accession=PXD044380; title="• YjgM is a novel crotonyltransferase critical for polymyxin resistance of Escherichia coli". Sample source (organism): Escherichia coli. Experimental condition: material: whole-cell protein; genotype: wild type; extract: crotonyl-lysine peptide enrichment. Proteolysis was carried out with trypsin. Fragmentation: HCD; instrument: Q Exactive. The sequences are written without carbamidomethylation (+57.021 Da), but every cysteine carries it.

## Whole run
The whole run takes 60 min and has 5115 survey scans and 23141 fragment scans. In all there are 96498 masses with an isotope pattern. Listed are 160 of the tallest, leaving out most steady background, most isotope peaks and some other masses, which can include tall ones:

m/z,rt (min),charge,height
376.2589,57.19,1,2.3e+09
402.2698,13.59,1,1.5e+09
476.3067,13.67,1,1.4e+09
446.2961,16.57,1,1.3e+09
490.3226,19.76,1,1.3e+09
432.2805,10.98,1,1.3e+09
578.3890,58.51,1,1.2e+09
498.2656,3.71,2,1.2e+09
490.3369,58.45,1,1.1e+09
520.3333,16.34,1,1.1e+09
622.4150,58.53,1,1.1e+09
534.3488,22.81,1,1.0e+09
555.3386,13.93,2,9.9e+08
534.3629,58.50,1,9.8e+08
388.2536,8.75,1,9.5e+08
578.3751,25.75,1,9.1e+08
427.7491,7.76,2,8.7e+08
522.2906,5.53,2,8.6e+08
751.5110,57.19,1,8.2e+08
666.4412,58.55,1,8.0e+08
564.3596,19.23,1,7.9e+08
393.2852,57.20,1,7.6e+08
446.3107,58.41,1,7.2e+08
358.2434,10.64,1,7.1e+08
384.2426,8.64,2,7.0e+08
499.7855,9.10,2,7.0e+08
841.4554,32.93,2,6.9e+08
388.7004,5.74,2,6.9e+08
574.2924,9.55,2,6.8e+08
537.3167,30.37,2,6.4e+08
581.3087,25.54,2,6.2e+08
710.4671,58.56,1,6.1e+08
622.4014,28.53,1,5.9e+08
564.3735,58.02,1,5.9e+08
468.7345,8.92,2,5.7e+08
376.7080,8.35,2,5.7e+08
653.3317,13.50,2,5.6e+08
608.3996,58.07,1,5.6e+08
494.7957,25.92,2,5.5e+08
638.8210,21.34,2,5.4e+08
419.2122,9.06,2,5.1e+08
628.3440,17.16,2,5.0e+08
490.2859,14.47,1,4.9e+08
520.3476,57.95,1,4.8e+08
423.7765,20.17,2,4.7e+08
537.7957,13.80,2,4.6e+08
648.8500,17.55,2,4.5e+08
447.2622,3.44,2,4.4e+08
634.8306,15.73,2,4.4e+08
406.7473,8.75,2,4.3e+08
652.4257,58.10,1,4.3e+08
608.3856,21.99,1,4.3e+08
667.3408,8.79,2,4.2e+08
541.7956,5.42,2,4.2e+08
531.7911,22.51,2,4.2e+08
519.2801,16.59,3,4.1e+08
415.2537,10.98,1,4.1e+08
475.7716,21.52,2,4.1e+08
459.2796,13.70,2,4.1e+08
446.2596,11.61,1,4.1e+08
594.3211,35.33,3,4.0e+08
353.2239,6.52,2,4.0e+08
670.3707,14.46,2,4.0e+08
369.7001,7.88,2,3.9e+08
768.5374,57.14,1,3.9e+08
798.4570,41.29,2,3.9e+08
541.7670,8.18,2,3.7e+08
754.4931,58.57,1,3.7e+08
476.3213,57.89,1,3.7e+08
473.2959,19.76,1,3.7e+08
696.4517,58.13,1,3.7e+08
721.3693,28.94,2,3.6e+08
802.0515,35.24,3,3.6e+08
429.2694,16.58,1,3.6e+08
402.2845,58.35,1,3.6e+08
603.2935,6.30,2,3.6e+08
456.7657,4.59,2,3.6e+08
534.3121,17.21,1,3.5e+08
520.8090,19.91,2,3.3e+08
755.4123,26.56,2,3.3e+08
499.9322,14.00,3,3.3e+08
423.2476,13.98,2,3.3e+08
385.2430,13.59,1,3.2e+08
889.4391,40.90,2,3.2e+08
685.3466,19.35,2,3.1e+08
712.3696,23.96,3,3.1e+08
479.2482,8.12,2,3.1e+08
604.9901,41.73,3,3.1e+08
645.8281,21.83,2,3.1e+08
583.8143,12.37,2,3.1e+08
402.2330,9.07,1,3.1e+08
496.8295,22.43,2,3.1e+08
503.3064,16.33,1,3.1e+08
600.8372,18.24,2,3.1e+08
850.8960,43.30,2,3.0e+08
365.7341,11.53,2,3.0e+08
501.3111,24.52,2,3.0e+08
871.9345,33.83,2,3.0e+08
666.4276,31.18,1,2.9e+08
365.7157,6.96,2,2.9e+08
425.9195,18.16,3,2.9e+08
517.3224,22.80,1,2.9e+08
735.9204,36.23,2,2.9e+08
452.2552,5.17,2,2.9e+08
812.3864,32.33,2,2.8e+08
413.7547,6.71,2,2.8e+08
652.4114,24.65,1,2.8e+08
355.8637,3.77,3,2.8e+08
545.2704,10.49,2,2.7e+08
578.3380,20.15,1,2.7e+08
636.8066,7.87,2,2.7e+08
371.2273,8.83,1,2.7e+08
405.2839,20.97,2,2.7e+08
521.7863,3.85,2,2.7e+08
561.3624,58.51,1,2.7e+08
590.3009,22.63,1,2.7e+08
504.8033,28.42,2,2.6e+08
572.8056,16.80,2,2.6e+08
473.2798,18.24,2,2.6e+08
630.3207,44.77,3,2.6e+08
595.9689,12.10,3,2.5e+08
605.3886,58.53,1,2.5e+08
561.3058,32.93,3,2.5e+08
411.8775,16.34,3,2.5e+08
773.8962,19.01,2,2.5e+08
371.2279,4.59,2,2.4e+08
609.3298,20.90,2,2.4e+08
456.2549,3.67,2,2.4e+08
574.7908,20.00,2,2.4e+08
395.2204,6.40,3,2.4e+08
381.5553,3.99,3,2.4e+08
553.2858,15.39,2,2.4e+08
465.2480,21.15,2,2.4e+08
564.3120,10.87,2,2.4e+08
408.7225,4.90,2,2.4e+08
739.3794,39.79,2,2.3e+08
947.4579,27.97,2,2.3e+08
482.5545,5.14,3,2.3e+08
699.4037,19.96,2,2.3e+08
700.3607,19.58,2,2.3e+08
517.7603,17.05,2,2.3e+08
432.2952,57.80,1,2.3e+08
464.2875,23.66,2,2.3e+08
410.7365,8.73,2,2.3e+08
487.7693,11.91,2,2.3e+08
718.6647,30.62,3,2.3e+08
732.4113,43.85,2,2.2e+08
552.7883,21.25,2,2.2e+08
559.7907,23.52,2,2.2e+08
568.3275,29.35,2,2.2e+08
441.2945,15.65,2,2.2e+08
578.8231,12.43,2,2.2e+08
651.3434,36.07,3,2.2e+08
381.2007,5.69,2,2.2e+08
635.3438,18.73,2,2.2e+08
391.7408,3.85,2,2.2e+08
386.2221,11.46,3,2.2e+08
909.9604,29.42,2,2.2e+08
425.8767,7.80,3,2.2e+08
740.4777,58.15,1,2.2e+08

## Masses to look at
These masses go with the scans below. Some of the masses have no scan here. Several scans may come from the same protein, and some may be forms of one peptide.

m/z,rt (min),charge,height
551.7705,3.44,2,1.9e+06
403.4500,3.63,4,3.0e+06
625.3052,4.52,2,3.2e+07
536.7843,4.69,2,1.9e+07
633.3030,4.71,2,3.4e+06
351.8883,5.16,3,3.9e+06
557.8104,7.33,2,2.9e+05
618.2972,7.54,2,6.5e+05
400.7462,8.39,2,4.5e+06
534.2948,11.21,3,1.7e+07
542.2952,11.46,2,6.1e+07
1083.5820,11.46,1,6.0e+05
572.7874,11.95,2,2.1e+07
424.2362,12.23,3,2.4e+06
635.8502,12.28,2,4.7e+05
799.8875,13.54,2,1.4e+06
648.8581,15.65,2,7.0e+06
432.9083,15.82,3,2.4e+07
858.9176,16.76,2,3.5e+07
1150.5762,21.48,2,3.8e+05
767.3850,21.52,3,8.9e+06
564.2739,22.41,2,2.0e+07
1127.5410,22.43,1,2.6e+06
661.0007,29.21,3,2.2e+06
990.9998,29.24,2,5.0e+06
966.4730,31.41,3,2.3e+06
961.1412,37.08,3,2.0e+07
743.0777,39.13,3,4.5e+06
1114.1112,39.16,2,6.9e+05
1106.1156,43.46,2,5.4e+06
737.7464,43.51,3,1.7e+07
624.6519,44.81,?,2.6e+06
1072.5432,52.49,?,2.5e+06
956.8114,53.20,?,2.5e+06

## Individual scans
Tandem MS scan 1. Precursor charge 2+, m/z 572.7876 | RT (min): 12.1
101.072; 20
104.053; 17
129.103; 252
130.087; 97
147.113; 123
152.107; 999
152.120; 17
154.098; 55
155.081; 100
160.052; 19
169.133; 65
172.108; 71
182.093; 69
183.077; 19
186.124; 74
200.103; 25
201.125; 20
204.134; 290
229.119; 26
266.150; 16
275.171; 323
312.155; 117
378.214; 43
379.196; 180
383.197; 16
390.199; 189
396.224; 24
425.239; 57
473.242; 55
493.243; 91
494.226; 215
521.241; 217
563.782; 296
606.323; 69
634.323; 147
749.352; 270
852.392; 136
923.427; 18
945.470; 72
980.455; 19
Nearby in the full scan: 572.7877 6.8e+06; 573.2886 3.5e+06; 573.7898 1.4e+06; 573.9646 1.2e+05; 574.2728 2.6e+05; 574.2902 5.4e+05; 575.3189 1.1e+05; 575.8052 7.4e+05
Fragment annotation: y3 (275.171), precursor-H2O++ (563.782), y2 (204.134), y7 (749.352), y1-H2O (129.103), y5 (521.241), b4-NH3 (494.226), y4 (390.199), b3-NH3 (379.196), y6 (634.323), b7-H2O (852.392), y1 (147.113), int. K[+68.0262]D (312.155), y1-NH3 (130.087), b4-H2O (493.243), y2-H2O (186.124), y8 (945.470), a2 (172.108), b5-H2O (606.323), b2-H2O (182.093), int. K[+68.0262]DI (425.239), y8++ (473.242), b3-H2O (378.214), int. DI (229.119), b2 (200.103), b3 (396.224), int. DI-CO (201.125), a1 (101.072), b2-NH3 (183.077), b9-H2O (980.455), b8-H2O (923.427), imm(M) (104.053)
Putative IDs:
  QAK[+68.0262]DIMDAGK, high, 99%
From: Adenylate kinase (adk, P69442)

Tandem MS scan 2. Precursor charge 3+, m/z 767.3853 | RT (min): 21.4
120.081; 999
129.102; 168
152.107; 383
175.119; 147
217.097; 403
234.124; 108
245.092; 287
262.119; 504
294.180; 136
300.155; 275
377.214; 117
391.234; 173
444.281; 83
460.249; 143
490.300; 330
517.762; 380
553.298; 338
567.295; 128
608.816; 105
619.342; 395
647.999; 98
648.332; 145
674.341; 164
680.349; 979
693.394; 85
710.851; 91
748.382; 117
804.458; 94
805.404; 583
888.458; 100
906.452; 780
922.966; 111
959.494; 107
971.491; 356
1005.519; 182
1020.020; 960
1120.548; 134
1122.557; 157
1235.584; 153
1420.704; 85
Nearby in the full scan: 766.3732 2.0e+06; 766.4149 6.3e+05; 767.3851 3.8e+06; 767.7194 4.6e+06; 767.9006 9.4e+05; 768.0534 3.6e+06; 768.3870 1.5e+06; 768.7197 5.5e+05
Fragment annotation: imm(F) (120.081), y18+++ (680.349), y18++ (1020.020), y8 (906.452), y7 (805.404), b2 (262.119), y5 (619.342), y17++ (971.491), y4 (490.300), b2-NH3 (245.092), y9 (1005.519), int. PPK[+68.0262] (391.234), y11 (1235.584), y1 (175.119), y17+++ iso1 (648.332), int. PK[+68.0262] (294.180), y10 (1120.548), y3 (377.214), y6 (748.382), y16++ (922.966), a2 (234.124), y17+++ (647.999), y13++ (710.851), y13 (1420.704)
Putative IDs:
  FNPPK[+68.0262]VEGKDDVTGEELTTR, fairly high, 95%
From: Adenylate kinase (adk, P69442)

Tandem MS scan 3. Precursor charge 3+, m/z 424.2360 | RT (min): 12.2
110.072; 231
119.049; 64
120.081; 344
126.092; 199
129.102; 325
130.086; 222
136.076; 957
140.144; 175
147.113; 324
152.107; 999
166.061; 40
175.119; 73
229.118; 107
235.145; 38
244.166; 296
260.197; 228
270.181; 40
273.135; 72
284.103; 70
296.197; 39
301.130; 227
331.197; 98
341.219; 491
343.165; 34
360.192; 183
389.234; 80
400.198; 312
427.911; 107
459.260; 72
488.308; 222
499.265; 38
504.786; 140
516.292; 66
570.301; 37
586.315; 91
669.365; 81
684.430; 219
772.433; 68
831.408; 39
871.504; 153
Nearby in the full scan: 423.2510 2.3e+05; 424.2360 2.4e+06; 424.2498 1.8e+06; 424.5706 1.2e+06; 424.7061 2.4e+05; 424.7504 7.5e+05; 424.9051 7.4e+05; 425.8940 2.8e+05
Fragment annotation: imm(Y) (136.076), y3 (341.219), imm(F) (120.081), y1-H2O (129.102), y1 (147.113), b3 (400.198), y2 (244.166), imm(H) (110.072), int. YH (301.130), y1-NH3 (130.086), imm(K(ac)-NH3) (126.092), y7 (871.504), y8++ (504.786), y9++ (586.315), int. YH-CO (273.135), y6 (772.433), int. VK[+42.0106] (270.181), b4 (499.265), a2 (235.145), int. YHVK[+42.0106] (570.301)
Putative IDs:
  VYHVK[+42.0106]FNPPK, fairly high, 90%
From: Adenylate kinase (adk, P69442)

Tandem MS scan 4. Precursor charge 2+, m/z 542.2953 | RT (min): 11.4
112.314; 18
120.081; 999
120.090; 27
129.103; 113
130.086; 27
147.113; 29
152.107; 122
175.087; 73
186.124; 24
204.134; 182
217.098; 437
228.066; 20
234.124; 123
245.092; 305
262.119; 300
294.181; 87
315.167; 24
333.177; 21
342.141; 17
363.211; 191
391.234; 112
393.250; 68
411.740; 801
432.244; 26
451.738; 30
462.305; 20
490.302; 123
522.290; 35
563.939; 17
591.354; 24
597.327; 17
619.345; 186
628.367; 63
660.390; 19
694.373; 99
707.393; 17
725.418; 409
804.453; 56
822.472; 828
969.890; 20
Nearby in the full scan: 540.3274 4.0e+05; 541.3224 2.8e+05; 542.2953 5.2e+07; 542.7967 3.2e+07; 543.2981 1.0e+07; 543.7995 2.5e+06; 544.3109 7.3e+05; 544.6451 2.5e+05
Compared with scan 2, this peptide measures about 1216.56 Da lighter. The peaks in common include that scan's b2. Moved by the same mass, divided by the ion's charge: scan 2's y17++ to 363.211 (y6++ here), y18++ to 411.740 (y7++ here).
Fragment annotation: imm(F) (120.081), y7 (822.472), y7++ (411.740), y6 (725.418), b2-NH3 (245.092), b2 (262.119), y6++ (363.211), int. PPK[+68.0262]VE (619.345), y2 (204.134), int. PPK[+68.0262]V (490.302), a2 (234.124), y1-H2O (129.103), int. PPK[+68.0262] (391.234), int. PK[+68.0262] (294.181), int. PK[+68.0262]V (393.250), y5 (628.367), y7-H2O (804.453), int. PK[+68.0262]VE (522.290), y1 (147.113), y1-NH3 (130.086), y4 (432.244), y2-H2O (186.124), y3-H2O (315.167), y3 (333.177), b3-NH3 (342.141)
Putative IDs:
  FNPPK[+68.0262]VEGK, high, 99%
From: Adenylate kinase (adk, P69442)

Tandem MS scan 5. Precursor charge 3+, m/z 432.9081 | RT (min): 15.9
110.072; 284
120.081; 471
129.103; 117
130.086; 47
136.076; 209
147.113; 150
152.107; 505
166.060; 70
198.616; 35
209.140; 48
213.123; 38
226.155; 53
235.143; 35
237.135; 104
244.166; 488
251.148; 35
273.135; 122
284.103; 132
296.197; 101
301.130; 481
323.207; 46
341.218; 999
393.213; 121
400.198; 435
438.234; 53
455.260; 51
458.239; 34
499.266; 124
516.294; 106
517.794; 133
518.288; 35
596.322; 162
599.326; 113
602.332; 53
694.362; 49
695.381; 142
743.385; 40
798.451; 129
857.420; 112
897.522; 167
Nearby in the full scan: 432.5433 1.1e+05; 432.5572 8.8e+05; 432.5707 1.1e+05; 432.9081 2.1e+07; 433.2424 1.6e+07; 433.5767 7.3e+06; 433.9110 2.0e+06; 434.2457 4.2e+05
Compared with scan 3, the neutral mass is about 26.02 Da heavier. Recurring here: scan 3's b3, b4, y1, y2 and y3. Shifted by that mass, divided by the ion's charge: that scan's y6 to 798.451, y7 to 897.522, y8++ to 517.794, y9++ to 599.326.
Fragment annotation: y3 (341.218), y2 (244.166), int. YH (301.130), imm(F) (120.081), b3 (400.198), imm(H) (110.072), imm(Y) (136.076), y7 (897.522), int. YHVK[+68.0262] (596.322), y1 (147.113), b5 (695.381), y8++ (517.794), y6 (798.451), b4 (499.266), int. YH-CO (273.135), y1-H2O (129.103), y9++ (599.326), int. HV (237.135), int. VK[+68.0262] (296.197), y2-H2O (226.155), y4-NH3 (438.234), y5 (602.332), y4 (455.260), int. HV-CO (209.140), y1-NH3 (130.086), y3-H2O (323.207), a2 (235.143), int. K[+68.0262]FN (458.239)
Putative IDs:
  VYHVK[+68.0262]FNPPK, high, 99%
From: Adenylate kinase (adk, P69442)

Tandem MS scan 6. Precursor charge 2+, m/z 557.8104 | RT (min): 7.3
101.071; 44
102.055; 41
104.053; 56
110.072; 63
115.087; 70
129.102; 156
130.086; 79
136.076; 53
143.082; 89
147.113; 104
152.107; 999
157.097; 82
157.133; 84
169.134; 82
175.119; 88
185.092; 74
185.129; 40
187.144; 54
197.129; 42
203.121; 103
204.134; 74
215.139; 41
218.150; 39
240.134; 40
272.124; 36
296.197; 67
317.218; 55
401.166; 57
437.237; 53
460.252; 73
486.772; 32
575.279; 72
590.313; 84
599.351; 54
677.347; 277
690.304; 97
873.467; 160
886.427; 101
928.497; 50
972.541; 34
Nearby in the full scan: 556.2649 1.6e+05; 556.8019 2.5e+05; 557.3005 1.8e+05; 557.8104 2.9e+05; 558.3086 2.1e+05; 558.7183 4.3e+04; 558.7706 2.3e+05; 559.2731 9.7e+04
Fragment annotation: y7 (677.347), y8 (873.467), y1-H2O (129.102), y1 (147.113), b2 (143.082), y6 (590.313), y1-NH3 (130.086), y2 (204.134), a2 (115.087), y3 (317.218), y8++ (437.237), imm(E) (102.055), y9 (972.541), y9++ (486.772)
Putative IDs:
  AAVK[+68.0262]SGSELGK, high, 99%
From: Adenylate kinase (adk, P69442)

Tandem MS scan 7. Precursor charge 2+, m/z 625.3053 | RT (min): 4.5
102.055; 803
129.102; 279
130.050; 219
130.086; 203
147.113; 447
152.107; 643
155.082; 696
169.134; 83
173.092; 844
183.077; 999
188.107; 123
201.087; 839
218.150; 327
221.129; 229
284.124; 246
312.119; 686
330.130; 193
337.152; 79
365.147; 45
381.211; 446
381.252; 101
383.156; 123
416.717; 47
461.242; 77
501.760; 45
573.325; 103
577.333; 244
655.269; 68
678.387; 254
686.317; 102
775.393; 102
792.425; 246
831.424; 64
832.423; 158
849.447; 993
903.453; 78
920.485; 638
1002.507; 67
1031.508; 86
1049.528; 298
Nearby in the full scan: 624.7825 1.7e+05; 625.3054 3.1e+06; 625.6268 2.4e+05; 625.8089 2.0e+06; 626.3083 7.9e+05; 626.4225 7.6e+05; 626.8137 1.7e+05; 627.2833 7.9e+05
Fragment annotation: b2-H2O (183.077), y7 (849.447), a2 (173.092), b2 (201.087), a1 (102.055), b3-H2O (312.119), y8 (920.485), y1 (147.113), y3 (381.211), y2 (218.150), y9 (1049.528), y1-H2O (129.102), y5 (678.387), y6 (792.425), y4 (577.333), y1-NH3 (130.086), b3 (330.130), y7-NH3 (832.423), b4-H2O (383.156), y6-NH3 (775.393), y9-H2O (1031.508), y8-NH3 (903.453), int. TK[+68.0262]Y (461.242), b7-H2O (655.269), y7-NH3++ (416.717)
Putative IDs:
  EAEAGNTK[+68.0262]YAK, high, 99%
From: Adenylate kinase (adk, P69442)

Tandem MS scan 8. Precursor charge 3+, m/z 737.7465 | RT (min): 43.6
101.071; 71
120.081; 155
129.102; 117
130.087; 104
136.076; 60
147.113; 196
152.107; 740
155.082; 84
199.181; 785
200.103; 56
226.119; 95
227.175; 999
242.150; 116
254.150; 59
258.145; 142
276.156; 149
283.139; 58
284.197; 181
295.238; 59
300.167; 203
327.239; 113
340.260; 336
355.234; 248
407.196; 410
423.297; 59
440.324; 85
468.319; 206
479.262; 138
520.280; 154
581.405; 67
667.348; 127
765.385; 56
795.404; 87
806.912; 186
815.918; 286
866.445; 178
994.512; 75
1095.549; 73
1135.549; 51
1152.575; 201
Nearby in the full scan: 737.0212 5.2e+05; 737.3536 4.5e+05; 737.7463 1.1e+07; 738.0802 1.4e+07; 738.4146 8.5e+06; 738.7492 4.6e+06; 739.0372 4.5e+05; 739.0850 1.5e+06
Fragment annotation: b2 (227.175), a2 (199.181), y3 (407.196), b3 (340.260), y15++ (815.918), int. LLGA (355.234), y10 (1152.575), y1 (147.113), y15-H2O++ (806.912), int. LLG (284.197), y7 (866.445), imm(F) (120.081), y4 (520.280), y2 (276.156), y2-H2O (258.145), int. PGAGK[+68.0262] (479.262), y5 (667.348), y1-H2O (129.102), int. LGA (242.150), y1-NH3 (130.087), int. GAP (226.119), y6 (795.404), int. PG (155.082), y8 (994.512), y9 (1095.549), imm(Q) (101.071), b6 (581.405), int. GK[+68.0262] (254.150), int. GAPG (283.139), int. QA (200.103), y10-NH3 (1135.549)
Putative IDs:
  IILLGAPGAGK[+68.0262]GTQAQFIMEK, high, 99%
From: Adenylate kinase (adk, P69442)

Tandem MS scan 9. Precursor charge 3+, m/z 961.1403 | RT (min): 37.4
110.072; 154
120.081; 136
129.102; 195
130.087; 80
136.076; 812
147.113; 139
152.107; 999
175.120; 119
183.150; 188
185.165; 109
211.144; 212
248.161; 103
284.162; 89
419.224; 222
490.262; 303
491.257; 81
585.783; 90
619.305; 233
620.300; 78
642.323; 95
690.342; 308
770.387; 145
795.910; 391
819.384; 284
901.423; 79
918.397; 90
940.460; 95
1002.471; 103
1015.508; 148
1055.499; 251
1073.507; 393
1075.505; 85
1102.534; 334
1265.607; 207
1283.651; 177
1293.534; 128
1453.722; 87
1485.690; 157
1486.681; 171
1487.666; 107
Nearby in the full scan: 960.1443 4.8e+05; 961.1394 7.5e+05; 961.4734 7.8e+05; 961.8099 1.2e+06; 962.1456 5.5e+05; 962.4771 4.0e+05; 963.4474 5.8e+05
Fragment annotation: imm(Y) (136.076), b9 (1073.507), y10 (1102.534), y7 (690.342), y5 (490.262), y8 (819.384), b9-H2O (1055.499), y6 (619.305), y4 (419.224), int. PL (211.144), y11 (1265.607), y1-H2O (129.102), int. PL-CO (183.150), b11 (1283.651), y13 iso1 (1486.681), y13 (1485.690), imm(H) (110.072), y9 (1015.508), b6 (770.387), y1 (147.113), a2 (185.165), y2 (248.161), b8 (1002.471), b5 (642.323), b10++ (585.783), int. SK[+68.0262] (284.162), y1-NH3 (130.087), b7 (901.423)
Putative IDs:
  LVEYHQMTAPLIGYYSK[+68.0262]EAEAGNTK, high, 99%
From: Adenylate kinase (adk, P69442)

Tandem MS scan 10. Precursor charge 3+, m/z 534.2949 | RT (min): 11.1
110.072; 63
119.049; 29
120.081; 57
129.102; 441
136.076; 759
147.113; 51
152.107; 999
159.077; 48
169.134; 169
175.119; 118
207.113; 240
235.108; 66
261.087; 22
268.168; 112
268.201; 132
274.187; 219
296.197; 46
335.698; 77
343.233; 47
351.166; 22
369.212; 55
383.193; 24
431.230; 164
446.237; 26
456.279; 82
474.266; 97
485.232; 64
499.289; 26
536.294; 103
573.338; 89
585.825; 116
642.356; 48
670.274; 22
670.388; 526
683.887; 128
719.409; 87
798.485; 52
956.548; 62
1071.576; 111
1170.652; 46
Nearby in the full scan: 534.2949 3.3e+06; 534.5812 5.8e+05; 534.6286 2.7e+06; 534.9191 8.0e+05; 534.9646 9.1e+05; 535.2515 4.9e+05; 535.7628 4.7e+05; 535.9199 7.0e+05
Fragment annotation: imm(Y) (136.076), y6 (670.388), a2 (207.113), y2 (274.187), b3 (431.230), int. K[+68.0262]V-CO (268.201), y12++ (683.887), y1 (175.119), y11++ (585.825), int. AK[+68.0262] (268.168), y10 (1071.576), y10++ (536.294), y4 (474.266), y5 (573.338), y13++ (719.409), y6++ (335.698), b2 (235.108), y9 (956.548), y7 (798.485), int. GT (159.077), y11 (1170.652), int. K[+68.0262]V (296.197)
Putative IDs:
  YAK[+68.0262]VDGTKPVAEVR, high, 99%
From: Adenylate kinase (adk, P69442)

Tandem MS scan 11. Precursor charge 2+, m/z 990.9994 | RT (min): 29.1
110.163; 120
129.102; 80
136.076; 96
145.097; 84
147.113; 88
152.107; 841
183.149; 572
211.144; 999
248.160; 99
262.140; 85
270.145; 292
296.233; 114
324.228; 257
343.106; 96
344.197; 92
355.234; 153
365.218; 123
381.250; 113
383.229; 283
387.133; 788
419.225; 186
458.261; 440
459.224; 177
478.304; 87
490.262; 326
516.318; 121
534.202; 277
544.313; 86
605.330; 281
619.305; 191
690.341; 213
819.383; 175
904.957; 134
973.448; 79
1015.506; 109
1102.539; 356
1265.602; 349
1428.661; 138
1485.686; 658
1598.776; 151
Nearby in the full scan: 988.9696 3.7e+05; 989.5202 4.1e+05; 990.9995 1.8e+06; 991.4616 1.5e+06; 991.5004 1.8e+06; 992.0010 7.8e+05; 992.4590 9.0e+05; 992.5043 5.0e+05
Compared with scan 9, the neutral mass is about 900.41 Da lighter. Recurring here: scan 9's y5, y6, y7, y8, y9, y10, y11 and y13. Moved by the same mass: scan 9's b11 to 383.229 (b4 here).
Fragment annotation: int. PL (211.144), y13 (1485.686), int. PL-CO (183.149), y10 (1102.539), y11 (1265.602), y5 (490.262), b3 (270.145), b4 (383.229), int. PLI (324.228), y7 (690.341), y6 (619.305), y4 (419.225), y8 (819.383), a4 (355.234), y14 (1598.776), y12 (1428.661), y16++ (904.957), b4-H2O (365.218), int. PLIG (381.250), y9 (1015.506), y2 (248.160), imm(Y) (136.076), y3-H2O (344.197), y1 (147.113), b5-H2O (478.304), int. PLIGY (544.313), a2 (145.097), y1-H2O (129.102)
Putative IDs:
  TAPLIGYYSK[+68.0262]EAEAGNTK, fairly high, 90%
From: Adenylate kinase (adk, P69442)

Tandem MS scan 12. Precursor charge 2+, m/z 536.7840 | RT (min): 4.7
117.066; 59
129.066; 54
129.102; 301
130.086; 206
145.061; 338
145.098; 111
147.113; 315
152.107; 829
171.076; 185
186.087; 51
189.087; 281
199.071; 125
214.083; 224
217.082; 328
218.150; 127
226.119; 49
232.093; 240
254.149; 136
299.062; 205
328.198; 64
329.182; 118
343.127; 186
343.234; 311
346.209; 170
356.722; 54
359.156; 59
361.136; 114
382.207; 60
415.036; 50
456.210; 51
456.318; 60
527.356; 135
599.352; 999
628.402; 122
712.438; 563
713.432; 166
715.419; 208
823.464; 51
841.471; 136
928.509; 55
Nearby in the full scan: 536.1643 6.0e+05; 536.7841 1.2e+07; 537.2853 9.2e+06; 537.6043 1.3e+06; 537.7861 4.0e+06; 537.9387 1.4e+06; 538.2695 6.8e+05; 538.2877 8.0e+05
Fragment annotation: y5 (599.352), y6 (712.438), b2 (145.061), int. SE (217.082), y1 (147.113), y1-H2O (129.102), int. SE-CO (189.087), b3 (232.093), b3-H2O (214.083), y1-NH3 (130.086), b4-H2O (343.127), y3 (346.209), y7 (841.471), int. GK[+68.0262] (254.149), y2 (218.150), int. SE-H2O (199.071), y3-NH3 (329.182), b4 (361.136), y3-H2O (328.198), int. GK[+68.0262]Q (382.207), a2 (117.066), y8 (928.509), y6++ (356.722), b5-H2O (456.210), y7-H2O (823.464)
Putative IDs:
  SGSELGK[+68.0262]QAK, high, 99%
From: Adenylate kinase (adk, P69442)

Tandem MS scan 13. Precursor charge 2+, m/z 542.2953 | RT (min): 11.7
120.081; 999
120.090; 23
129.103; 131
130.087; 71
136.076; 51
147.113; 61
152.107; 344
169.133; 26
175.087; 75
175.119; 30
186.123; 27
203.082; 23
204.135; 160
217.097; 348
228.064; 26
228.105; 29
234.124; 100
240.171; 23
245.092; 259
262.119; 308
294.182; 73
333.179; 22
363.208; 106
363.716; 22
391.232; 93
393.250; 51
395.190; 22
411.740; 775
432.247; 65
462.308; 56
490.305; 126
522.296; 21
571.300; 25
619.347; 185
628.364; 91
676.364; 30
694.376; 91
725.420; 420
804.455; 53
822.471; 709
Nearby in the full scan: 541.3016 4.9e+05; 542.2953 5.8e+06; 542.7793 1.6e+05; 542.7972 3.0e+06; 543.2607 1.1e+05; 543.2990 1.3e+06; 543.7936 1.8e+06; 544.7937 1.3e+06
The same precursor as scan 4 and at about the same time. Recurring here: that scan's y2, y3, y4, y5, y6, y6++, y7 and y7++.
Fragment annotation: imm(F) (120.081), y7++ (411.740), y7 (822.471), y6 (725.420), b2 (262.119), b2-NH3 (245.092), int. PPK[+68.0262]VE (619.347), y2 (204.135), y1-H2O (129.103), int. PPK[+68.0262]V (490.305), y6++ (363.208), a2 (234.124), int. PPK[+68.0262] (391.232), y5 (628.364), int. PK[+68.0262] (294.182), y1-NH3 (130.087), y4 (432.247), y1 (147.113), y7-H2O (804.455), int. PK[+68.0262]V (393.250), int. PPK[+68.0262]VEG (676.364), y2-H2O (186.123), y3 (333.179), int. PK[+68.0262]VE (522.296)
Putative IDs:
  FNPPK[+68.0262]VEGK, high, 99%
From: Adenylate kinase (adk, P69442)

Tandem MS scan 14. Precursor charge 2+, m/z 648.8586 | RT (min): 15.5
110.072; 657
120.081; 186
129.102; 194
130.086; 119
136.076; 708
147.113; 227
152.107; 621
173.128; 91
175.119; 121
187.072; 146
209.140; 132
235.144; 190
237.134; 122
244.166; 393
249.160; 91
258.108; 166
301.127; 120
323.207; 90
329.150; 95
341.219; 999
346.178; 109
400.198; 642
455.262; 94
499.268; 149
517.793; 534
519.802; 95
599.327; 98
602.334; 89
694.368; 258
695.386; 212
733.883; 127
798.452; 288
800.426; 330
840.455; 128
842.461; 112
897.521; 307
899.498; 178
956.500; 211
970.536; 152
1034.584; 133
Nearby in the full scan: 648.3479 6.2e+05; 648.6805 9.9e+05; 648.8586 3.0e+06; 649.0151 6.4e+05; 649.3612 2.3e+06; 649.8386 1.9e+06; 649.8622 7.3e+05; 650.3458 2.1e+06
The same neutral mass as scan 5, at another charge and at about the same time. The peaks in common include scan 5's y2, y3, y4, y5, y6, y7, y8++ and y9++.
Fragment annotation: y3 (341.219), imm(Y) (136.076), imm(H) (110.072), b3 (400.198), y8++ (517.793), y2 (244.166), y7 (897.521), y6 (798.452), y1 (147.113), b5 (695.386), b7 (956.500), y1-H2O (129.102), a2 (235.144), imm(F) (120.081), b4 (499.268), y8 (1034.584), int. HV-CO (209.140), int. HV (237.134), int. YH (301.127), y1-NH3 (130.086), b6 (842.461), y9++ (599.327), y4 (455.262), y3-H2O (323.207), y5 (602.334)
Putative IDs:
  VYHVK[+68.0262]FNPPK, high, 99%
From: Adenylate kinase (adk, P69442)

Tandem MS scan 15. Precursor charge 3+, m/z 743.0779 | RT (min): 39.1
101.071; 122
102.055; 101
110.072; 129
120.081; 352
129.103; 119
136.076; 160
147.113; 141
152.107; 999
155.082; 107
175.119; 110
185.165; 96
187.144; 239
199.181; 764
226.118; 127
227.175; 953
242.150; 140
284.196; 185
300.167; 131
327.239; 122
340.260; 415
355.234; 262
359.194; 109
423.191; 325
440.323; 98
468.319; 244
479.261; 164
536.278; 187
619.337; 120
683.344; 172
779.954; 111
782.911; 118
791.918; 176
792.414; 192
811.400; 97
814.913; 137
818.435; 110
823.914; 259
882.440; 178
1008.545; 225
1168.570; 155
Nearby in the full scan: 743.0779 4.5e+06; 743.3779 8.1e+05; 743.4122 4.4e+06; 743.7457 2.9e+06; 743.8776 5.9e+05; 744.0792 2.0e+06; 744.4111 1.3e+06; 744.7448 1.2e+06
Compared with scan 8, this peptide measures about 15.99 Da heavier. The peaks in common include scan 8's b2, b3 and y1. Shifted by that mass: scan 8's y3 to 423.191, y4 to 536.278, y5 to 683.344, y6 to 811.400, y7 to 882.440.
Fragment annotation: b2 (227.175), a2 (199.181), b3 (340.260), imm(F) (120.081), y3 (423.191), int. LLGA (355.234), y15++ (823.914), y15-CH4SO++ iso1 (792.414), y4 (536.278), int. LLG (284.196), y7 (882.440), y15-CH4SO++ (791.918), y5 (683.344), int. PGAGK[+68.0262] (479.261), y10 (1168.570), y1 (147.113), int. LGA (242.150), y15-H2O++ (814.913), int. GAP (226.118), imm(Q) (101.071), y1-H2O (129.103), y3-CH4SO (359.194), int. PG (155.082), imm(E) (102.055), y6 (811.400)
Putative IDs:
  IILLGAPGAGK[+68.0262]GTQAQFIM[+15.9949]EK, high, 99%
From: Adenylate kinase (adk, P69442)

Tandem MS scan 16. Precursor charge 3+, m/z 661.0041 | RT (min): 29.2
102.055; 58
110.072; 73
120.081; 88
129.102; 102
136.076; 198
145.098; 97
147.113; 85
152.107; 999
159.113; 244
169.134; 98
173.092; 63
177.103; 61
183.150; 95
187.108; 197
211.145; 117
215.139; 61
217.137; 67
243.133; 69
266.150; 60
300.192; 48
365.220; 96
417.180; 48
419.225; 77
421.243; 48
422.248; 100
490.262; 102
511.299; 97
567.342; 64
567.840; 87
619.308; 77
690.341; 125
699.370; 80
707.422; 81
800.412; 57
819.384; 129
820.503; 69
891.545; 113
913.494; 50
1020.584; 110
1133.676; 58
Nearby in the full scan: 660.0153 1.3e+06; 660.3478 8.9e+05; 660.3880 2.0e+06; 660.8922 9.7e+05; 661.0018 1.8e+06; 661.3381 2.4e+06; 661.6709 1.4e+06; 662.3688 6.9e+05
Fragment annotation: imm(Y) (136.076), y8 (819.384), y7 (690.341), y1-H2O (129.102), y5 (490.262), a2 (145.098), b4-H2O (365.220), y1 (147.113), y4 (419.225), y6 (619.308), b2 (173.092), imm(E) (102.055)
Putative IDs:
  TAPLIGYYSK[+68.0262]EAEAGNTK, low, 40%
  anything else, low, 60%
From: Adenylate kinase (adk, P69442), if the peptide is right

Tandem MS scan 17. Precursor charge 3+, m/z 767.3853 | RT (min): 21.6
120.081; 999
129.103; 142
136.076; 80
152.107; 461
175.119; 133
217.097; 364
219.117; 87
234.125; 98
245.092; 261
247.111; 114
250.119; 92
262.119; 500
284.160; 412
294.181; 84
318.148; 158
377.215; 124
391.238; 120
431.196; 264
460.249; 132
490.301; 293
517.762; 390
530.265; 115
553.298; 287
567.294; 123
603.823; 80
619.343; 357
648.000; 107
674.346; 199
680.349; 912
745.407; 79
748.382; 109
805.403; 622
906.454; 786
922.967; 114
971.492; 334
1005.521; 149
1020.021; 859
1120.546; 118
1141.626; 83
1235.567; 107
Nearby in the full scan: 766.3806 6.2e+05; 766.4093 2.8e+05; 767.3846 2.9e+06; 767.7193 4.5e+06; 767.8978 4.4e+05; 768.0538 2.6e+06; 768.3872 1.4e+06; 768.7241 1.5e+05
Same precursor as scan 2 and at about the same time. A modification may sit on another residue here, which would move the fragments between the two sites. Shared peaks include scan 2's y9, y10, y11, y16++, y17++, y17+++, y18++ and y18+++.
Fragment annotation: imm(F) (120.081), y18+++ (680.349), y18++ (1020.021), y8 (906.454), y7 (805.403), b2 (262.119), y5 (619.343), y17++ (971.492), y4 (490.301), b2-NH3 (245.092), y9 (1005.521), y1 (175.119), y3 (377.215), b5-NH3 (567.294), y10 (1120.546), y16++ (922.967), y6 (748.382), y17+++ (648.000), y11 (1235.567), a2 (234.125)
Putative IDs:
  FNPPKVEGK[+68.0262]DDVTGEELTTR, low, 50%
  FNPPK[+68.0262]VEGKDDVTGEELTTR, low, 45%
From: Adenylate kinase (adk, P69442)

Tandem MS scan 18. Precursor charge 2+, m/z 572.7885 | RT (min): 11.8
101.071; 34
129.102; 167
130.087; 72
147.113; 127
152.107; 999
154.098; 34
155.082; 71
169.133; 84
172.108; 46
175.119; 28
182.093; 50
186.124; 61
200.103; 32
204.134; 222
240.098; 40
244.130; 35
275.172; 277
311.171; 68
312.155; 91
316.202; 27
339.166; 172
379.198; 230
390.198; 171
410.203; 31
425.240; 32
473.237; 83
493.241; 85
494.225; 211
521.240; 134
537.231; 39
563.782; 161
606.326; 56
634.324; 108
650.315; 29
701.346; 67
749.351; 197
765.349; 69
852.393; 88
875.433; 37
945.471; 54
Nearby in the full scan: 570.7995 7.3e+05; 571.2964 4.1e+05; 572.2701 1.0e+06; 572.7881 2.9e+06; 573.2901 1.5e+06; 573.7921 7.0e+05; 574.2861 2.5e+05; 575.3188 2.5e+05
The same precursor as scan 1 and at about the same time. The peaks in common include scan 1's y2, y3, y4, y5, y6, y7, y8 and y8++.
Fragment annotation: y3 (275.172), b3-NH3 (379.198), y2 (204.134), b4-NH3 (494.225), y7 (749.351), y4 (390.198), y1-H2O (129.102), precursor-H2O++ (563.782), y5 (521.240), y1 (147.113), y6 (634.324), int. K[+68.0262]D (312.155), b7-H2O (852.393), b4-H2O (493.241), y8++ (473.237), y1-NH3 (130.087), y2-H2O (186.124), b5-H2O (606.326), y8 (945.471), b2-H2O (182.093), a2 (172.108), a1 (101.071), int. K[+68.0262]DI (425.240), b2 (200.103)
Putative IDs:
  QAK[+68.0262]DIMDAGK, high, 99%
From: Adenylate kinase (adk, P69442)

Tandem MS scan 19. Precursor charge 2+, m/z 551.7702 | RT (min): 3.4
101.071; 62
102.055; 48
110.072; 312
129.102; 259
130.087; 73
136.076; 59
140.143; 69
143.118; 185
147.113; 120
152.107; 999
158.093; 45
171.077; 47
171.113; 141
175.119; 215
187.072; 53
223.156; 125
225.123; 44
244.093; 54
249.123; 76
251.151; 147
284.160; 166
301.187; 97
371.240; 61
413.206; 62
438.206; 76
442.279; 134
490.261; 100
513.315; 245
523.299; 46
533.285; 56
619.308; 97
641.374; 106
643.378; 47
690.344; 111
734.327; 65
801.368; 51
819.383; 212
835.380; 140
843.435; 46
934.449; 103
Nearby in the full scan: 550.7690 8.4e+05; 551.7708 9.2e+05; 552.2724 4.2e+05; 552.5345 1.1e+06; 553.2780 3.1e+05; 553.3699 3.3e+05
Compared with scan 11, this peptide measures about 878.46 Da lighter. The peaks in common include that scan's y1, y5, y6, y7 and y8.
Fragment annotation: y1-H2O (129.102), y8 (819.383), b2 (284.160), y1 (147.113), y7 (690.344), y5 (490.261), y6 (619.308), y1-NH3 (130.087), b3 (413.206), y8-H2O (801.368), imm(E) (102.055)
Putative IDs:
  SK[+68.0262]EAEAGNTK, fairly high, 90%
From: Adenylate kinase (adk, P69442)

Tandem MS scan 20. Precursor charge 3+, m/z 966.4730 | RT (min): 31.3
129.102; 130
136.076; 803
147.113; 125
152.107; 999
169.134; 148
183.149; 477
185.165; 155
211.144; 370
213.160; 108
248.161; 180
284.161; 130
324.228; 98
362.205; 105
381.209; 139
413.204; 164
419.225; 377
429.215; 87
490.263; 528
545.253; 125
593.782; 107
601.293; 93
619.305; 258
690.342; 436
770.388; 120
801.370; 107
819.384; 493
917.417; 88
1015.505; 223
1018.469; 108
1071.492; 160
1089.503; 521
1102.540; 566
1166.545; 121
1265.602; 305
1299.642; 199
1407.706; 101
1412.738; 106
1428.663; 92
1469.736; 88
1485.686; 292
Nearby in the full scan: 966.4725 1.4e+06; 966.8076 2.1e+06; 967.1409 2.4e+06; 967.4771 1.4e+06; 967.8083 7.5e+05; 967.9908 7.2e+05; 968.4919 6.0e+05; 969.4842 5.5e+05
Relative to scan 9, the neutral mass is about 16.00 Da heavier. Recurring here: that scan's y5, y6, y7, y8, y9, y10, y11 and y13. Shifted by that mass, divided by the ion's charge: scan 9's b7 to 917.417, b8 to 1018.469, b9 to 1089.503, b10++ to 593.782, b11 to 1299.642.
Fragment annotation: imm(Y) (136.076), y10 (1102.540), y5 (490.263), b9 (1089.503), y8 (819.384), int. PL-CO (183.149), y7 (690.342), y4 (419.225), int. PL (211.144), y11 (1265.602), y13 (1485.686), y6 (619.305), y9 (1015.505), b11 (1299.642), y2 (248.161), int. SK[+68.0262]E (413.204), b9-H2O (1071.492), a2 (185.165), int. SK[+68.0262] (284.161), y1-H2O (129.102), y1 (147.113), b9++ (545.253), b6 (770.388), b8 (1018.469), b2 (213.160), b10++ (593.782), y8-H2O (801.370), y3 (362.205), int. PLI (324.228), y6-H2O (601.293), y12 (1428.663), b13 (1469.736), b7 (917.417)
Putative IDs:
  LVEYHQM[+15.9949]TAPLIGYYSK[+68.0262]EAEAGNTK, high, 99%
From: Adenylate kinase (adk, P69442)

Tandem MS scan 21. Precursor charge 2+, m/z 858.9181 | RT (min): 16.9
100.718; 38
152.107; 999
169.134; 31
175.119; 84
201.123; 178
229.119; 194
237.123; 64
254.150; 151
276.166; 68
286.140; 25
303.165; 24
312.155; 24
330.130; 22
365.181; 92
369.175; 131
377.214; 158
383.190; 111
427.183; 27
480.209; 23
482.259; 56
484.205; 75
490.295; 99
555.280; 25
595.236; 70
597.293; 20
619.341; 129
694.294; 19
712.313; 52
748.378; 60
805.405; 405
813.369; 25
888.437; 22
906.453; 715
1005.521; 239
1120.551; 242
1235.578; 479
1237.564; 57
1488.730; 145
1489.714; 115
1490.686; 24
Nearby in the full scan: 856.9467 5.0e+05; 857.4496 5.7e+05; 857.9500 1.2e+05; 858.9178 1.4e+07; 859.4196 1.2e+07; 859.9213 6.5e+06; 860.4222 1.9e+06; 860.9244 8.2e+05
Against scan 2, the neutral mass is about 583.31 Da lighter. Shared peaks include that scan's y4, y5, y6, y7, y8, y9, y10 and y11.
Fragment annotation: y8 (906.453), y11 (1235.578), y7 (805.405), y10 (1120.551), y9 (1005.521), b2 (229.119), a2 (201.123), y3 (377.214), int. GK[+68.0262] (254.150), y13 (1488.730), int. GK[+68.0262]D (369.175), y5 (619.341), int. EGK[+68.0262] (383.190), y4 (490.295), int. EGK[+68.0262]-H2O (365.181), y1 (175.119), int. GK[+68.0262]DD (484.205), y2 (276.166), y6 (748.378), b4 (482.259), b6 (712.313), int. K[+68.0262]DD (427.183), b3 (286.140), int. K[+68.0262]D (312.155), int. DDV (330.130), y8-H2O (888.437), b5 (597.293)
Putative IDs:
  VEGK[+68.0262]DDVTGEELTTR, high, 99%
From: Adenylate kinase (adk, P69442)

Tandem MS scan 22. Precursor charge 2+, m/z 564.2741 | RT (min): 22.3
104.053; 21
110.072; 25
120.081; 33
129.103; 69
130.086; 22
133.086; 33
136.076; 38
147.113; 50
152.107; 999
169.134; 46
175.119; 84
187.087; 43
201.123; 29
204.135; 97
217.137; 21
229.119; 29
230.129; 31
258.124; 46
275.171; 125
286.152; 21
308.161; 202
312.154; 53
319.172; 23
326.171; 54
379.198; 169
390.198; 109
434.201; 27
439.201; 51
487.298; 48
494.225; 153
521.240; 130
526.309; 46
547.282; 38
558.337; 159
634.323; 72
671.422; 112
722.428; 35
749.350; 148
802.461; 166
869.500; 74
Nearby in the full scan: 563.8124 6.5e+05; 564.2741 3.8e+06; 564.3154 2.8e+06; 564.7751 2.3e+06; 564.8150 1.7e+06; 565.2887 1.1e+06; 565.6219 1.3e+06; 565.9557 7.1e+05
Against scan 1, the neutral mass is about 17.03 Da lighter. Shared peaks include that scan's y1, y2, y3, y4, y5, y6 and y7. Moved by the same mass: that scan's b3 to 379.198.
Fragment annotation: b3 (379.198), b4 (494.225), y7 (749.350), y5 (521.240), y3 (275.171), y4 (390.198), y2 (204.135), y6 (634.323), y1-H2O (129.103), y1 (147.113), y1-NH3 (130.086), imm(M) (104.053)
Putative IDs:
  [-17.0265]-QAK[+68.0262]DIMDAGK, high, 99%
From: Adenylate kinase (adk, P69442)

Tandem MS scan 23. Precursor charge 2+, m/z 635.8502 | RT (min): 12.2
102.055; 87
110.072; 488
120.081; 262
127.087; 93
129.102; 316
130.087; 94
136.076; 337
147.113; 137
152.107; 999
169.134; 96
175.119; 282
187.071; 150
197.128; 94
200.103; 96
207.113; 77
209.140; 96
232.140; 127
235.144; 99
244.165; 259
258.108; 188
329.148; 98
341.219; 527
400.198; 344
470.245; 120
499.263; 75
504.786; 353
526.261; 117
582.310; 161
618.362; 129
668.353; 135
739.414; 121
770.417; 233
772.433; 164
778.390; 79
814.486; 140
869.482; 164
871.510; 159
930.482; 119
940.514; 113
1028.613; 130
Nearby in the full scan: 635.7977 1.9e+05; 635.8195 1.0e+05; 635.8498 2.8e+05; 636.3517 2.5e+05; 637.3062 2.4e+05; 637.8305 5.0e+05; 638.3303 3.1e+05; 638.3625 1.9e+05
Same neutral mass as scan 3, at another charge and at about the same time. The peaks in common include scan 3's b3, b4, y1, y2, y3, y6, y7 and y8++.
Fragment annotation: y3 (341.219), imm(H) (110.072), y8++ (504.786), b3 (400.198), imm(Y) (136.076), y1-H2O (129.102), imm(F) (120.081), y2 (244.165), y6 (772.433), y7 (871.510), y1 (147.113), b7 (930.482), a2 (235.144), y1-NH3 (130.087), b4 (499.263)
Putative IDs:
  VYHVK[+42.0106]FNPPK, fairly high, 85%
  anything else, very low, 15%
From: Adenylate kinase (adk, P69442)

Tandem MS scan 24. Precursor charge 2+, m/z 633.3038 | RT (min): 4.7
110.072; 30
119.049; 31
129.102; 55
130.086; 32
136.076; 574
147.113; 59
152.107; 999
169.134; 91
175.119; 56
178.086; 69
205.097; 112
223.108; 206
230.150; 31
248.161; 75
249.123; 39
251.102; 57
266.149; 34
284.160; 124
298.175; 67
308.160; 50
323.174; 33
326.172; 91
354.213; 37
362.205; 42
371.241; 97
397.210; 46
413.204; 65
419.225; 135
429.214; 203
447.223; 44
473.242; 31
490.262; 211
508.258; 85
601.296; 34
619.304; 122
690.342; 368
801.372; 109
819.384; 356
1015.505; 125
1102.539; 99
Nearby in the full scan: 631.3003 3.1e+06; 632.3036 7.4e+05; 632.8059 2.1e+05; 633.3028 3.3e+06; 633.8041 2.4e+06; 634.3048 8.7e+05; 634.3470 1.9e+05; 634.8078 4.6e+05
Compared with scan 19, this peptide measures about 163.07 Da heavier. The peaks in common include that scan's y1, y5, y6, y7 and y8. Moved by the same mass: that scan's b2 to 447.223 (b3 here).
Fragment annotation: imm(Y) (136.076), y7 (690.342), y8 (819.384), y5 (490.262), a2 (223.108), b3-H2O (429.214), y4 (419.225), y9 (1015.505), int. SK[+68.0262] (284.160), y6 (619.304), y8-H2O (801.372), y10 (1102.539), int. K[+68.0262]E (326.172), y9++ (508.258), y2 (248.161), int. K[+68.0262]E-CO (298.175), int. SK[+68.0262]E (413.204), y1 (147.113), b2 (251.102), y1-H2O (129.102), int. K[+68.0262]E-H2O (308.160), int. K[+68.0262]EA (397.210), b3 (447.223), y3 (362.205), y6-H2O (601.296), int. SK[+68.0262]-H2O (266.149), y1-NH3 (130.086), y2-H2O (230.150)
Putative IDs:
  YSK[+68.0262]EAEAGNTK, fairly high, 90%
From: Adenylate kinase (adk, P69442)

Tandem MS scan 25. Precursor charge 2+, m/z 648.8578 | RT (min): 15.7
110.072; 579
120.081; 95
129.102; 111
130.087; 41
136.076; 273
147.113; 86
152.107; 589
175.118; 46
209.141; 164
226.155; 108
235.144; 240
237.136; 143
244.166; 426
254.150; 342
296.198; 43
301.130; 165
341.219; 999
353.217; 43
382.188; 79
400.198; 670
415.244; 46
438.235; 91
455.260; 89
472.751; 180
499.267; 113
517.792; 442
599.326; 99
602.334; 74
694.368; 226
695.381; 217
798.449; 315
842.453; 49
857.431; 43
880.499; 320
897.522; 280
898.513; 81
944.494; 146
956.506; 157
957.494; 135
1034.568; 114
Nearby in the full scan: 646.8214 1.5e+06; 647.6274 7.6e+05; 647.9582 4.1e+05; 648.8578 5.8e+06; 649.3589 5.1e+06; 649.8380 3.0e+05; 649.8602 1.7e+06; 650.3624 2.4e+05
The same neutral mass as scan 5, at another charge and at about the same time. The peaks in common include scan 5's y2, y3, y4, y5, y6, y7, y8++ and y9++.
Fragment annotation: y3 (341.219), b3 (400.198), imm(H) (110.072), y8++ (517.792), y2 (244.166), y7-NH3 (880.499), y6 (798.449), y7 (897.522), imm(Y) (136.076), a2 (235.144), b5 (695.381), int. YH (301.130), int. HV-CO (209.141), b7 (956.506), int. HV (237.136), y8 (1034.568), b4 (499.267), y1-H2O (129.102), y2-H2O (226.155), y9++ (599.326), imm(F) (120.081), y4-NH3 (438.235), y4 (455.260), y1 (147.113), b3-H2O (382.188), y5 (602.334), b6 (842.453), int. VK[+68.0262] (296.198), y1-NH3 (130.087)
Putative IDs:
  VYHVK[+68.0262]FNPPK, high, 99%
From: Adenylate kinase (adk, P69442)

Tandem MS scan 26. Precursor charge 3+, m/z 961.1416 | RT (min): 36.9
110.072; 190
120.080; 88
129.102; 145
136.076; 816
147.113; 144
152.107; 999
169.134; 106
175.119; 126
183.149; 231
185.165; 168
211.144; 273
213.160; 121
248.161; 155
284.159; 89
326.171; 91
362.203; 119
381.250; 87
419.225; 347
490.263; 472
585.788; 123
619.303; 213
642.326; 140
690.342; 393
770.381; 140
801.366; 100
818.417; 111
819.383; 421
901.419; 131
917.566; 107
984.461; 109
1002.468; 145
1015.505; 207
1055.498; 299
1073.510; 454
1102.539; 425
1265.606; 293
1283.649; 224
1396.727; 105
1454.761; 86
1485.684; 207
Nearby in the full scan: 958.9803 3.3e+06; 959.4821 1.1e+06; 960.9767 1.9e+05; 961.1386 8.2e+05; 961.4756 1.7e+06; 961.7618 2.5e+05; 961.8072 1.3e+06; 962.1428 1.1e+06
Same precursor as scan 9. Recurring here: scan 9's y5, y6, y7, y8, y9, y10, y11 and y13.
Fragment annotation: imm(Y) (136.076), y5 (490.263), b9 (1073.510), y10 (1102.539), y8 (819.383), y7 (690.342), y4 (419.225), b9-H2O (1055.498), y11 (1265.606), int. PL (211.144), int. PL-CO (183.149), b11 (1283.649), y6 (619.303), y9 (1015.505), y13 (1485.684), imm(H) (110.072), a2 (185.165), y2 (248.161), b8 (1002.468), y1-H2O (129.102), y1 (147.113), b6 (770.381), b5 (642.326), b7 (901.419), b10++ (585.788), b2 (213.160), y3 (362.203), b8-H2O (984.461), b12 (1396.727), y8-H2O (801.366), int. K[+68.0262]E (326.171), int. SK[+68.0262] (284.159), int. PLIG (381.250)
Putative IDs:
  LVEYHQMTAPLIGYYSK[+68.0262]EAEAGNTK, high, 99%
From: Adenylate kinase (adk, P69442)

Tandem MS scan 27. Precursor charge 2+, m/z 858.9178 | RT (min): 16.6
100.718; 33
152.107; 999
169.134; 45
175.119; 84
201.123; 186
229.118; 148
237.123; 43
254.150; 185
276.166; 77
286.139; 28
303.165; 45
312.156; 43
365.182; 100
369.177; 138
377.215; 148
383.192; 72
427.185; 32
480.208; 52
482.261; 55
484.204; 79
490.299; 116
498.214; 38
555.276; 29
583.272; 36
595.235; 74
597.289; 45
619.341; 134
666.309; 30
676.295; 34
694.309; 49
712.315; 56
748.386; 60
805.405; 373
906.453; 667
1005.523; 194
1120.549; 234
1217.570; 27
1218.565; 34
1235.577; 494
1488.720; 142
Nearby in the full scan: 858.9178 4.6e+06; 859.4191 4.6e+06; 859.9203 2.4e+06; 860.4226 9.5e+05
The same precursor as scan 21 and at about the same time. Recurring here: that scan's y5, y6, y7, y8, y9, y10, y11 and y13.
Fragment annotation: y8 (906.453), y11 (1235.577), y7 (805.405), y10 (1120.549), y9 (1005.523), a2 (201.123), int. GK[+68.0262] (254.150), b2 (229.118), y3 (377.215), y13 (1488.720), int. GK[+68.0262]D (369.177), y5 (619.341), y4 (490.299), int. EGK[+68.0262]-H2O (365.182), y1 (175.119), int. GK[+68.0262]DD (484.204), y2 (276.166), int. EGK[+68.0262] (383.192), y6 (748.386), b6 (712.315), b4 (482.261), b6-H2O (694.309), b5 (597.289), int. K[+68.0262]D (312.156), y11-H2O iso1 (1218.565), int. K[+68.0262]DD (427.185), b3 (286.139), y11-H2O (1217.570)
Putative IDs:
  VEGK[+68.0262]DDVTGEELTTR, high, 99%
From: Adenylate kinase (adk, P69442)

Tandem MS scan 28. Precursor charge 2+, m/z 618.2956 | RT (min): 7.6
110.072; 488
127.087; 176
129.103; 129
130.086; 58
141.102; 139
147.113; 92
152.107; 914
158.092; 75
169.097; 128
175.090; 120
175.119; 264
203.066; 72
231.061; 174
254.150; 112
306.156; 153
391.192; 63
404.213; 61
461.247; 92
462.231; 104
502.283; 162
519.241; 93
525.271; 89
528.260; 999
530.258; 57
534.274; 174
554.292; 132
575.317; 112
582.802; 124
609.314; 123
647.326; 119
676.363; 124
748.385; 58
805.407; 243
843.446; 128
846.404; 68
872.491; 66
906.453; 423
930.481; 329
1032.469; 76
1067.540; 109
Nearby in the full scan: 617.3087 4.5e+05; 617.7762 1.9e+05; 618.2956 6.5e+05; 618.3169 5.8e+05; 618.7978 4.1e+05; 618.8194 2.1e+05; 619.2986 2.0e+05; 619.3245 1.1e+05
Relative to scan 27, the neutral mass is about 481.24 Da lighter. Recurring here: scan 27's y1, y6, y7 and y8.
Fragment annotation: y8 (906.453), y1 (175.119), y7 (805.407), b2 (231.061), y1-NH3 (158.092), a2 (203.066), y6 (748.385)
Putative IDs:
  DDVTGEELTTR, fairly high, 90%
From: Adenylate kinase (adk, P69442)

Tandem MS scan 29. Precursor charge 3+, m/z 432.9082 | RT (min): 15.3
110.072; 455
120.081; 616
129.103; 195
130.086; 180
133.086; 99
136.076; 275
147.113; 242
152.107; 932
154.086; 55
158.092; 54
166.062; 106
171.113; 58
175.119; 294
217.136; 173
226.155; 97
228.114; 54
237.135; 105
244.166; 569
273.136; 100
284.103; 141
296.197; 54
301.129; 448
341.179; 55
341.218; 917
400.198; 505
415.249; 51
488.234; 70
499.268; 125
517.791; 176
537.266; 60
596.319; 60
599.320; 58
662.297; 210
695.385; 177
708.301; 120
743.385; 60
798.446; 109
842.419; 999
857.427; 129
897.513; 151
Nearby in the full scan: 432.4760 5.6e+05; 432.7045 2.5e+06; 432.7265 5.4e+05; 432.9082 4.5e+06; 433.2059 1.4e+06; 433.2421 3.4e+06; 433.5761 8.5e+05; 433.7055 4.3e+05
The same neutral mass as scan 14, at another charge and at about the same time. Shared peaks include scan 14's b5, y1, y2, y3, y6, y7, y8++ and y9++.
Fragment annotation: y3 (341.218), imm(F) (120.081), y2 (244.166), b3 (400.198), imm(H) (110.072), int. YH (301.129), imm(Y) (136.076), y1 (147.113), y1-H2O (129.103), y1-NH3 (130.086), b5 (695.385), y8++ (517.791), y7 (897.513), b4 (499.268), y6 (798.446), int. HV (237.135), int. YH-CO (273.136), y2-H2O (226.155), int. YHVK[+68.0262] (596.319), y3++ (171.113), y9++ (599.320), int. VK[+68.0262] (296.197)
Putative IDs:
  VYHVK[+68.0262]FNPPK, high, 99%
From: Adenylate kinase (adk, P69442)

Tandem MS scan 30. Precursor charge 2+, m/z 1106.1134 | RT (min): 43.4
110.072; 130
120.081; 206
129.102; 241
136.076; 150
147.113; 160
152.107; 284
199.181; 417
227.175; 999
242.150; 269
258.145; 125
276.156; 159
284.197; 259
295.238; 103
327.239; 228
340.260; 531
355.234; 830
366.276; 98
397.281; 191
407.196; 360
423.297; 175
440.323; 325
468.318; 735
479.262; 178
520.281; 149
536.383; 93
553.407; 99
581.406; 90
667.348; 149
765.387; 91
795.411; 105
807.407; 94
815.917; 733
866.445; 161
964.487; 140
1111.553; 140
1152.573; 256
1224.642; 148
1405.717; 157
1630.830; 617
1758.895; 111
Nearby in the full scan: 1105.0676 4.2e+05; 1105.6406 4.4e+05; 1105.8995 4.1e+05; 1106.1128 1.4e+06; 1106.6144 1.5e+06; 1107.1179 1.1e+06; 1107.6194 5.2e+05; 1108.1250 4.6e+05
Same neutral mass as scan 8, in a different charge state and at about the same time. Recurring here: that scan's y2, y3, y4, y5, y6, y7, y10 and y15++.
Fragment annotation: b2 (227.175), int. LLGA (355.234), y15++ (815.917), y15 (1630.830), b3 (340.260), a2 (199.181), y3 (407.196), int. LGA (242.150), int. LLG (284.197), y10 (1152.573), y1-H2O (129.102), imm(F) (120.081), int. ILLG (397.281), int. PGAGK[+68.0262] (479.262), y7 (866.445), y1 (147.113), y2 (276.156), y12 (1405.717), y5 (667.348), y4 (520.281), y2-H2O (258.145), y17 (1758.895), y6 (795.411), a6 (553.407), y15-NH3++ (807.407), b6 (581.406)
Putative IDs:
  IILLGAPGAGK[+68.0262]GTQAQFIMEK, high, 99%
From: Adenylate kinase (adk, P69442)

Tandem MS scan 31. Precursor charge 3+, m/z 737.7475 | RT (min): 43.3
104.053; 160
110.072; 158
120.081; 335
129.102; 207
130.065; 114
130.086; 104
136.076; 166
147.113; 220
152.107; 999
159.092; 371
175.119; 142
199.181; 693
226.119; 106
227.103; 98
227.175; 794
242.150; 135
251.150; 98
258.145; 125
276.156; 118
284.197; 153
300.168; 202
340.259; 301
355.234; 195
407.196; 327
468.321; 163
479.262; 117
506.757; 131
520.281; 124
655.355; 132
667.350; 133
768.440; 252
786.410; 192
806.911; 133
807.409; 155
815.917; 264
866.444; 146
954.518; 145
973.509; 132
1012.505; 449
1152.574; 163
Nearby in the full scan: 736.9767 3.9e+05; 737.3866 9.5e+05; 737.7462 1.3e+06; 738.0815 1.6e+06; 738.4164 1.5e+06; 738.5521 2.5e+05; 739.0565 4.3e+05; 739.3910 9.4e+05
The same precursor as scan 8 and at about the same time. Recurring here: that scan's y1, y2, y3, y4, y5, y7, y10 and y15++.
Fragment annotation: b2 (227.175), a2 (199.181), imm(F) (120.081), y3 (407.196), b3 (340.259), y15++ (815.917), y1 (147.113), y1-H2O (129.102), int. LLGA (355.234), y10 (1152.574), imm(M) (104.053), y15-NH3++ (807.409), int. LLG (284.197), y7 (866.444), int. LGA (242.150), y15-H2O++ (806.911), y5 (667.350), y2-H2O (258.145), y4 (520.281), y2 (276.156), int. PGAGK[+68.0262] (479.262), int. GAP (226.119), y1-NH3 (130.086)
Putative IDs:
  IILLGAPGAGK[+68.0262]GTQAQFIMEK, high, 99%
From: Adenylate kinase (adk, P69442)

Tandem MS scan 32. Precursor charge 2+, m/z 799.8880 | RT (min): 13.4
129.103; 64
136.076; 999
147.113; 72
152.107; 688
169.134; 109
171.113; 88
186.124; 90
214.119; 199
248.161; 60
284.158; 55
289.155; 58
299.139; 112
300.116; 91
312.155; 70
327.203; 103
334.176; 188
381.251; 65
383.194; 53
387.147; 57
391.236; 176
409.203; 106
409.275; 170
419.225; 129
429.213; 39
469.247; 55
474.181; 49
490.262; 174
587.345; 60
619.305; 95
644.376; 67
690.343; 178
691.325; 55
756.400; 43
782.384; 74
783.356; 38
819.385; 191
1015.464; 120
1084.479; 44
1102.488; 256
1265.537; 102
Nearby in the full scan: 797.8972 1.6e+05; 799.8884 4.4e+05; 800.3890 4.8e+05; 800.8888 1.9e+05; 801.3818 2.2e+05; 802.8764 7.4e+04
Relative to scan 24, this peptide measures about 333.17 Da heavier. Shared peaks include that scan's y1, y2, y4, y5, y6, y7 and y8.
Fragment annotation: imm(Y) (136.076), y8 (819.385), b3 (334.176), y7 (690.343), y5 (490.262), y4 (419.225), y6 (619.305), b2 (171.113), y1 (147.113), y1-H2O (129.103), y2 (248.161)
Putative IDs:
  IGYYSK[+68.0262]EAEAGNTK, fairly high, 90%
From: Adenylate kinase (adk, P69442)

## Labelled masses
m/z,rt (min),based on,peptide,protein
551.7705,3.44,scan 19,SK[+68.0262]EAEAGNTK,adk
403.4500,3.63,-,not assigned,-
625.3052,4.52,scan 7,EAEAGNTK[+68.0262]YAK,adk
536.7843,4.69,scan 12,SGSELGK[+68.0262]QAK,adk
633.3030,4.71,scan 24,YSK[+68.0262]EAEAGNTK,adk
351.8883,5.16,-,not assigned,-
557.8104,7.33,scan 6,AAVK[+68.0262]SGSELGK,adk
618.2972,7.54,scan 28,DDVTGEELTTR,adk
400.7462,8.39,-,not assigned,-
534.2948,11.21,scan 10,YAK[+68.0262]VDGTKPVAEVR,adk
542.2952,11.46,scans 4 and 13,FNPPK[+68.0262]VEGK,adk
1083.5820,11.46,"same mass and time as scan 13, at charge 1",FNPPK[+68.0262]VEGK,adk
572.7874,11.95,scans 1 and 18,QAK[+68.0262]DIMDAGK,adk
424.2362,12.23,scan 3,VYHVK[+42.0106]FNPPK,adk
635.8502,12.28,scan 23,VYHVK[+42.0106]FNPPK,adk
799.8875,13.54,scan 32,IGYYSK[+68.0262]EAEAGNTK,adk
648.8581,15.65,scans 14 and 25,VYHVK[+68.0262]FNPPK,adk
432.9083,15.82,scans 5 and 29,VYHVK[+68.0262]FNPPK,adk
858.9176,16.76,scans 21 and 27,VEGK[+68.0262]DDVTGEELTTR,adk
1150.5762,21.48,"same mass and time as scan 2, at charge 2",FNPPK[+68.0262]VEGKDDVTGEELTTR,adk
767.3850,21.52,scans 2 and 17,FNPPK[+68.0262]VEGKDDVTGEELTTR,adk
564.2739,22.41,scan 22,[-17.0265]-QAK[+68.0262]DIMDAGK,adk
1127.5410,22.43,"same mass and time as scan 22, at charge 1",[-17.0265]-QAK[+68.0262]DIMDAGK,adk
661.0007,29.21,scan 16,TAPLIGYYSK[+68.0262]EAEAGNTK (only a guess),"adk, if the peptide is right"
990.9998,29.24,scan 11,TAPLIGYYSK[+68.0262]EAEAGNTK,adk
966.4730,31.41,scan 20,LVEYHQM[+15.9949]TAPLIGYYSK[+68.0262]EAEAGNTK,adk
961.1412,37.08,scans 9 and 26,LVEYHQMTAPLIGYYSK[+68.0262]EAEAGNTK,adk
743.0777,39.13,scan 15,IILLGAPGAGK[+68.0262]GTQAQFIM[+15.9949]EK,adk
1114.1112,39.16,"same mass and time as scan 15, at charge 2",IILLGAPGAGK[+68.0262]GTQAQFIM[+15.9949]EK,adk
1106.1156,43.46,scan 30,IILLGAPGAGK[+68.0262]GTQAQFIMEK,adk
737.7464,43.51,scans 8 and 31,IILLGAPGAGK[+68.0262]GTQAQFIMEK,adk
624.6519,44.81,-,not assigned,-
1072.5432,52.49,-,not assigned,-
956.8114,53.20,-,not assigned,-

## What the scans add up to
- Scans 1, 2, 3, 4, 5, 6, 7, 8, 9, 10, 11, 12, 13, 14, 15, 17, 18, 19, 20, 21, 22, 23, 24, 25, 26, 27, 28, 29, 30, 31 and 32: 16 peptides of Adenylate kinase (adk, P69442). These scans cover residues 3-23, 37-57, 132-156 and 168-206 of its 214 residues. Scan 16 may belong here too.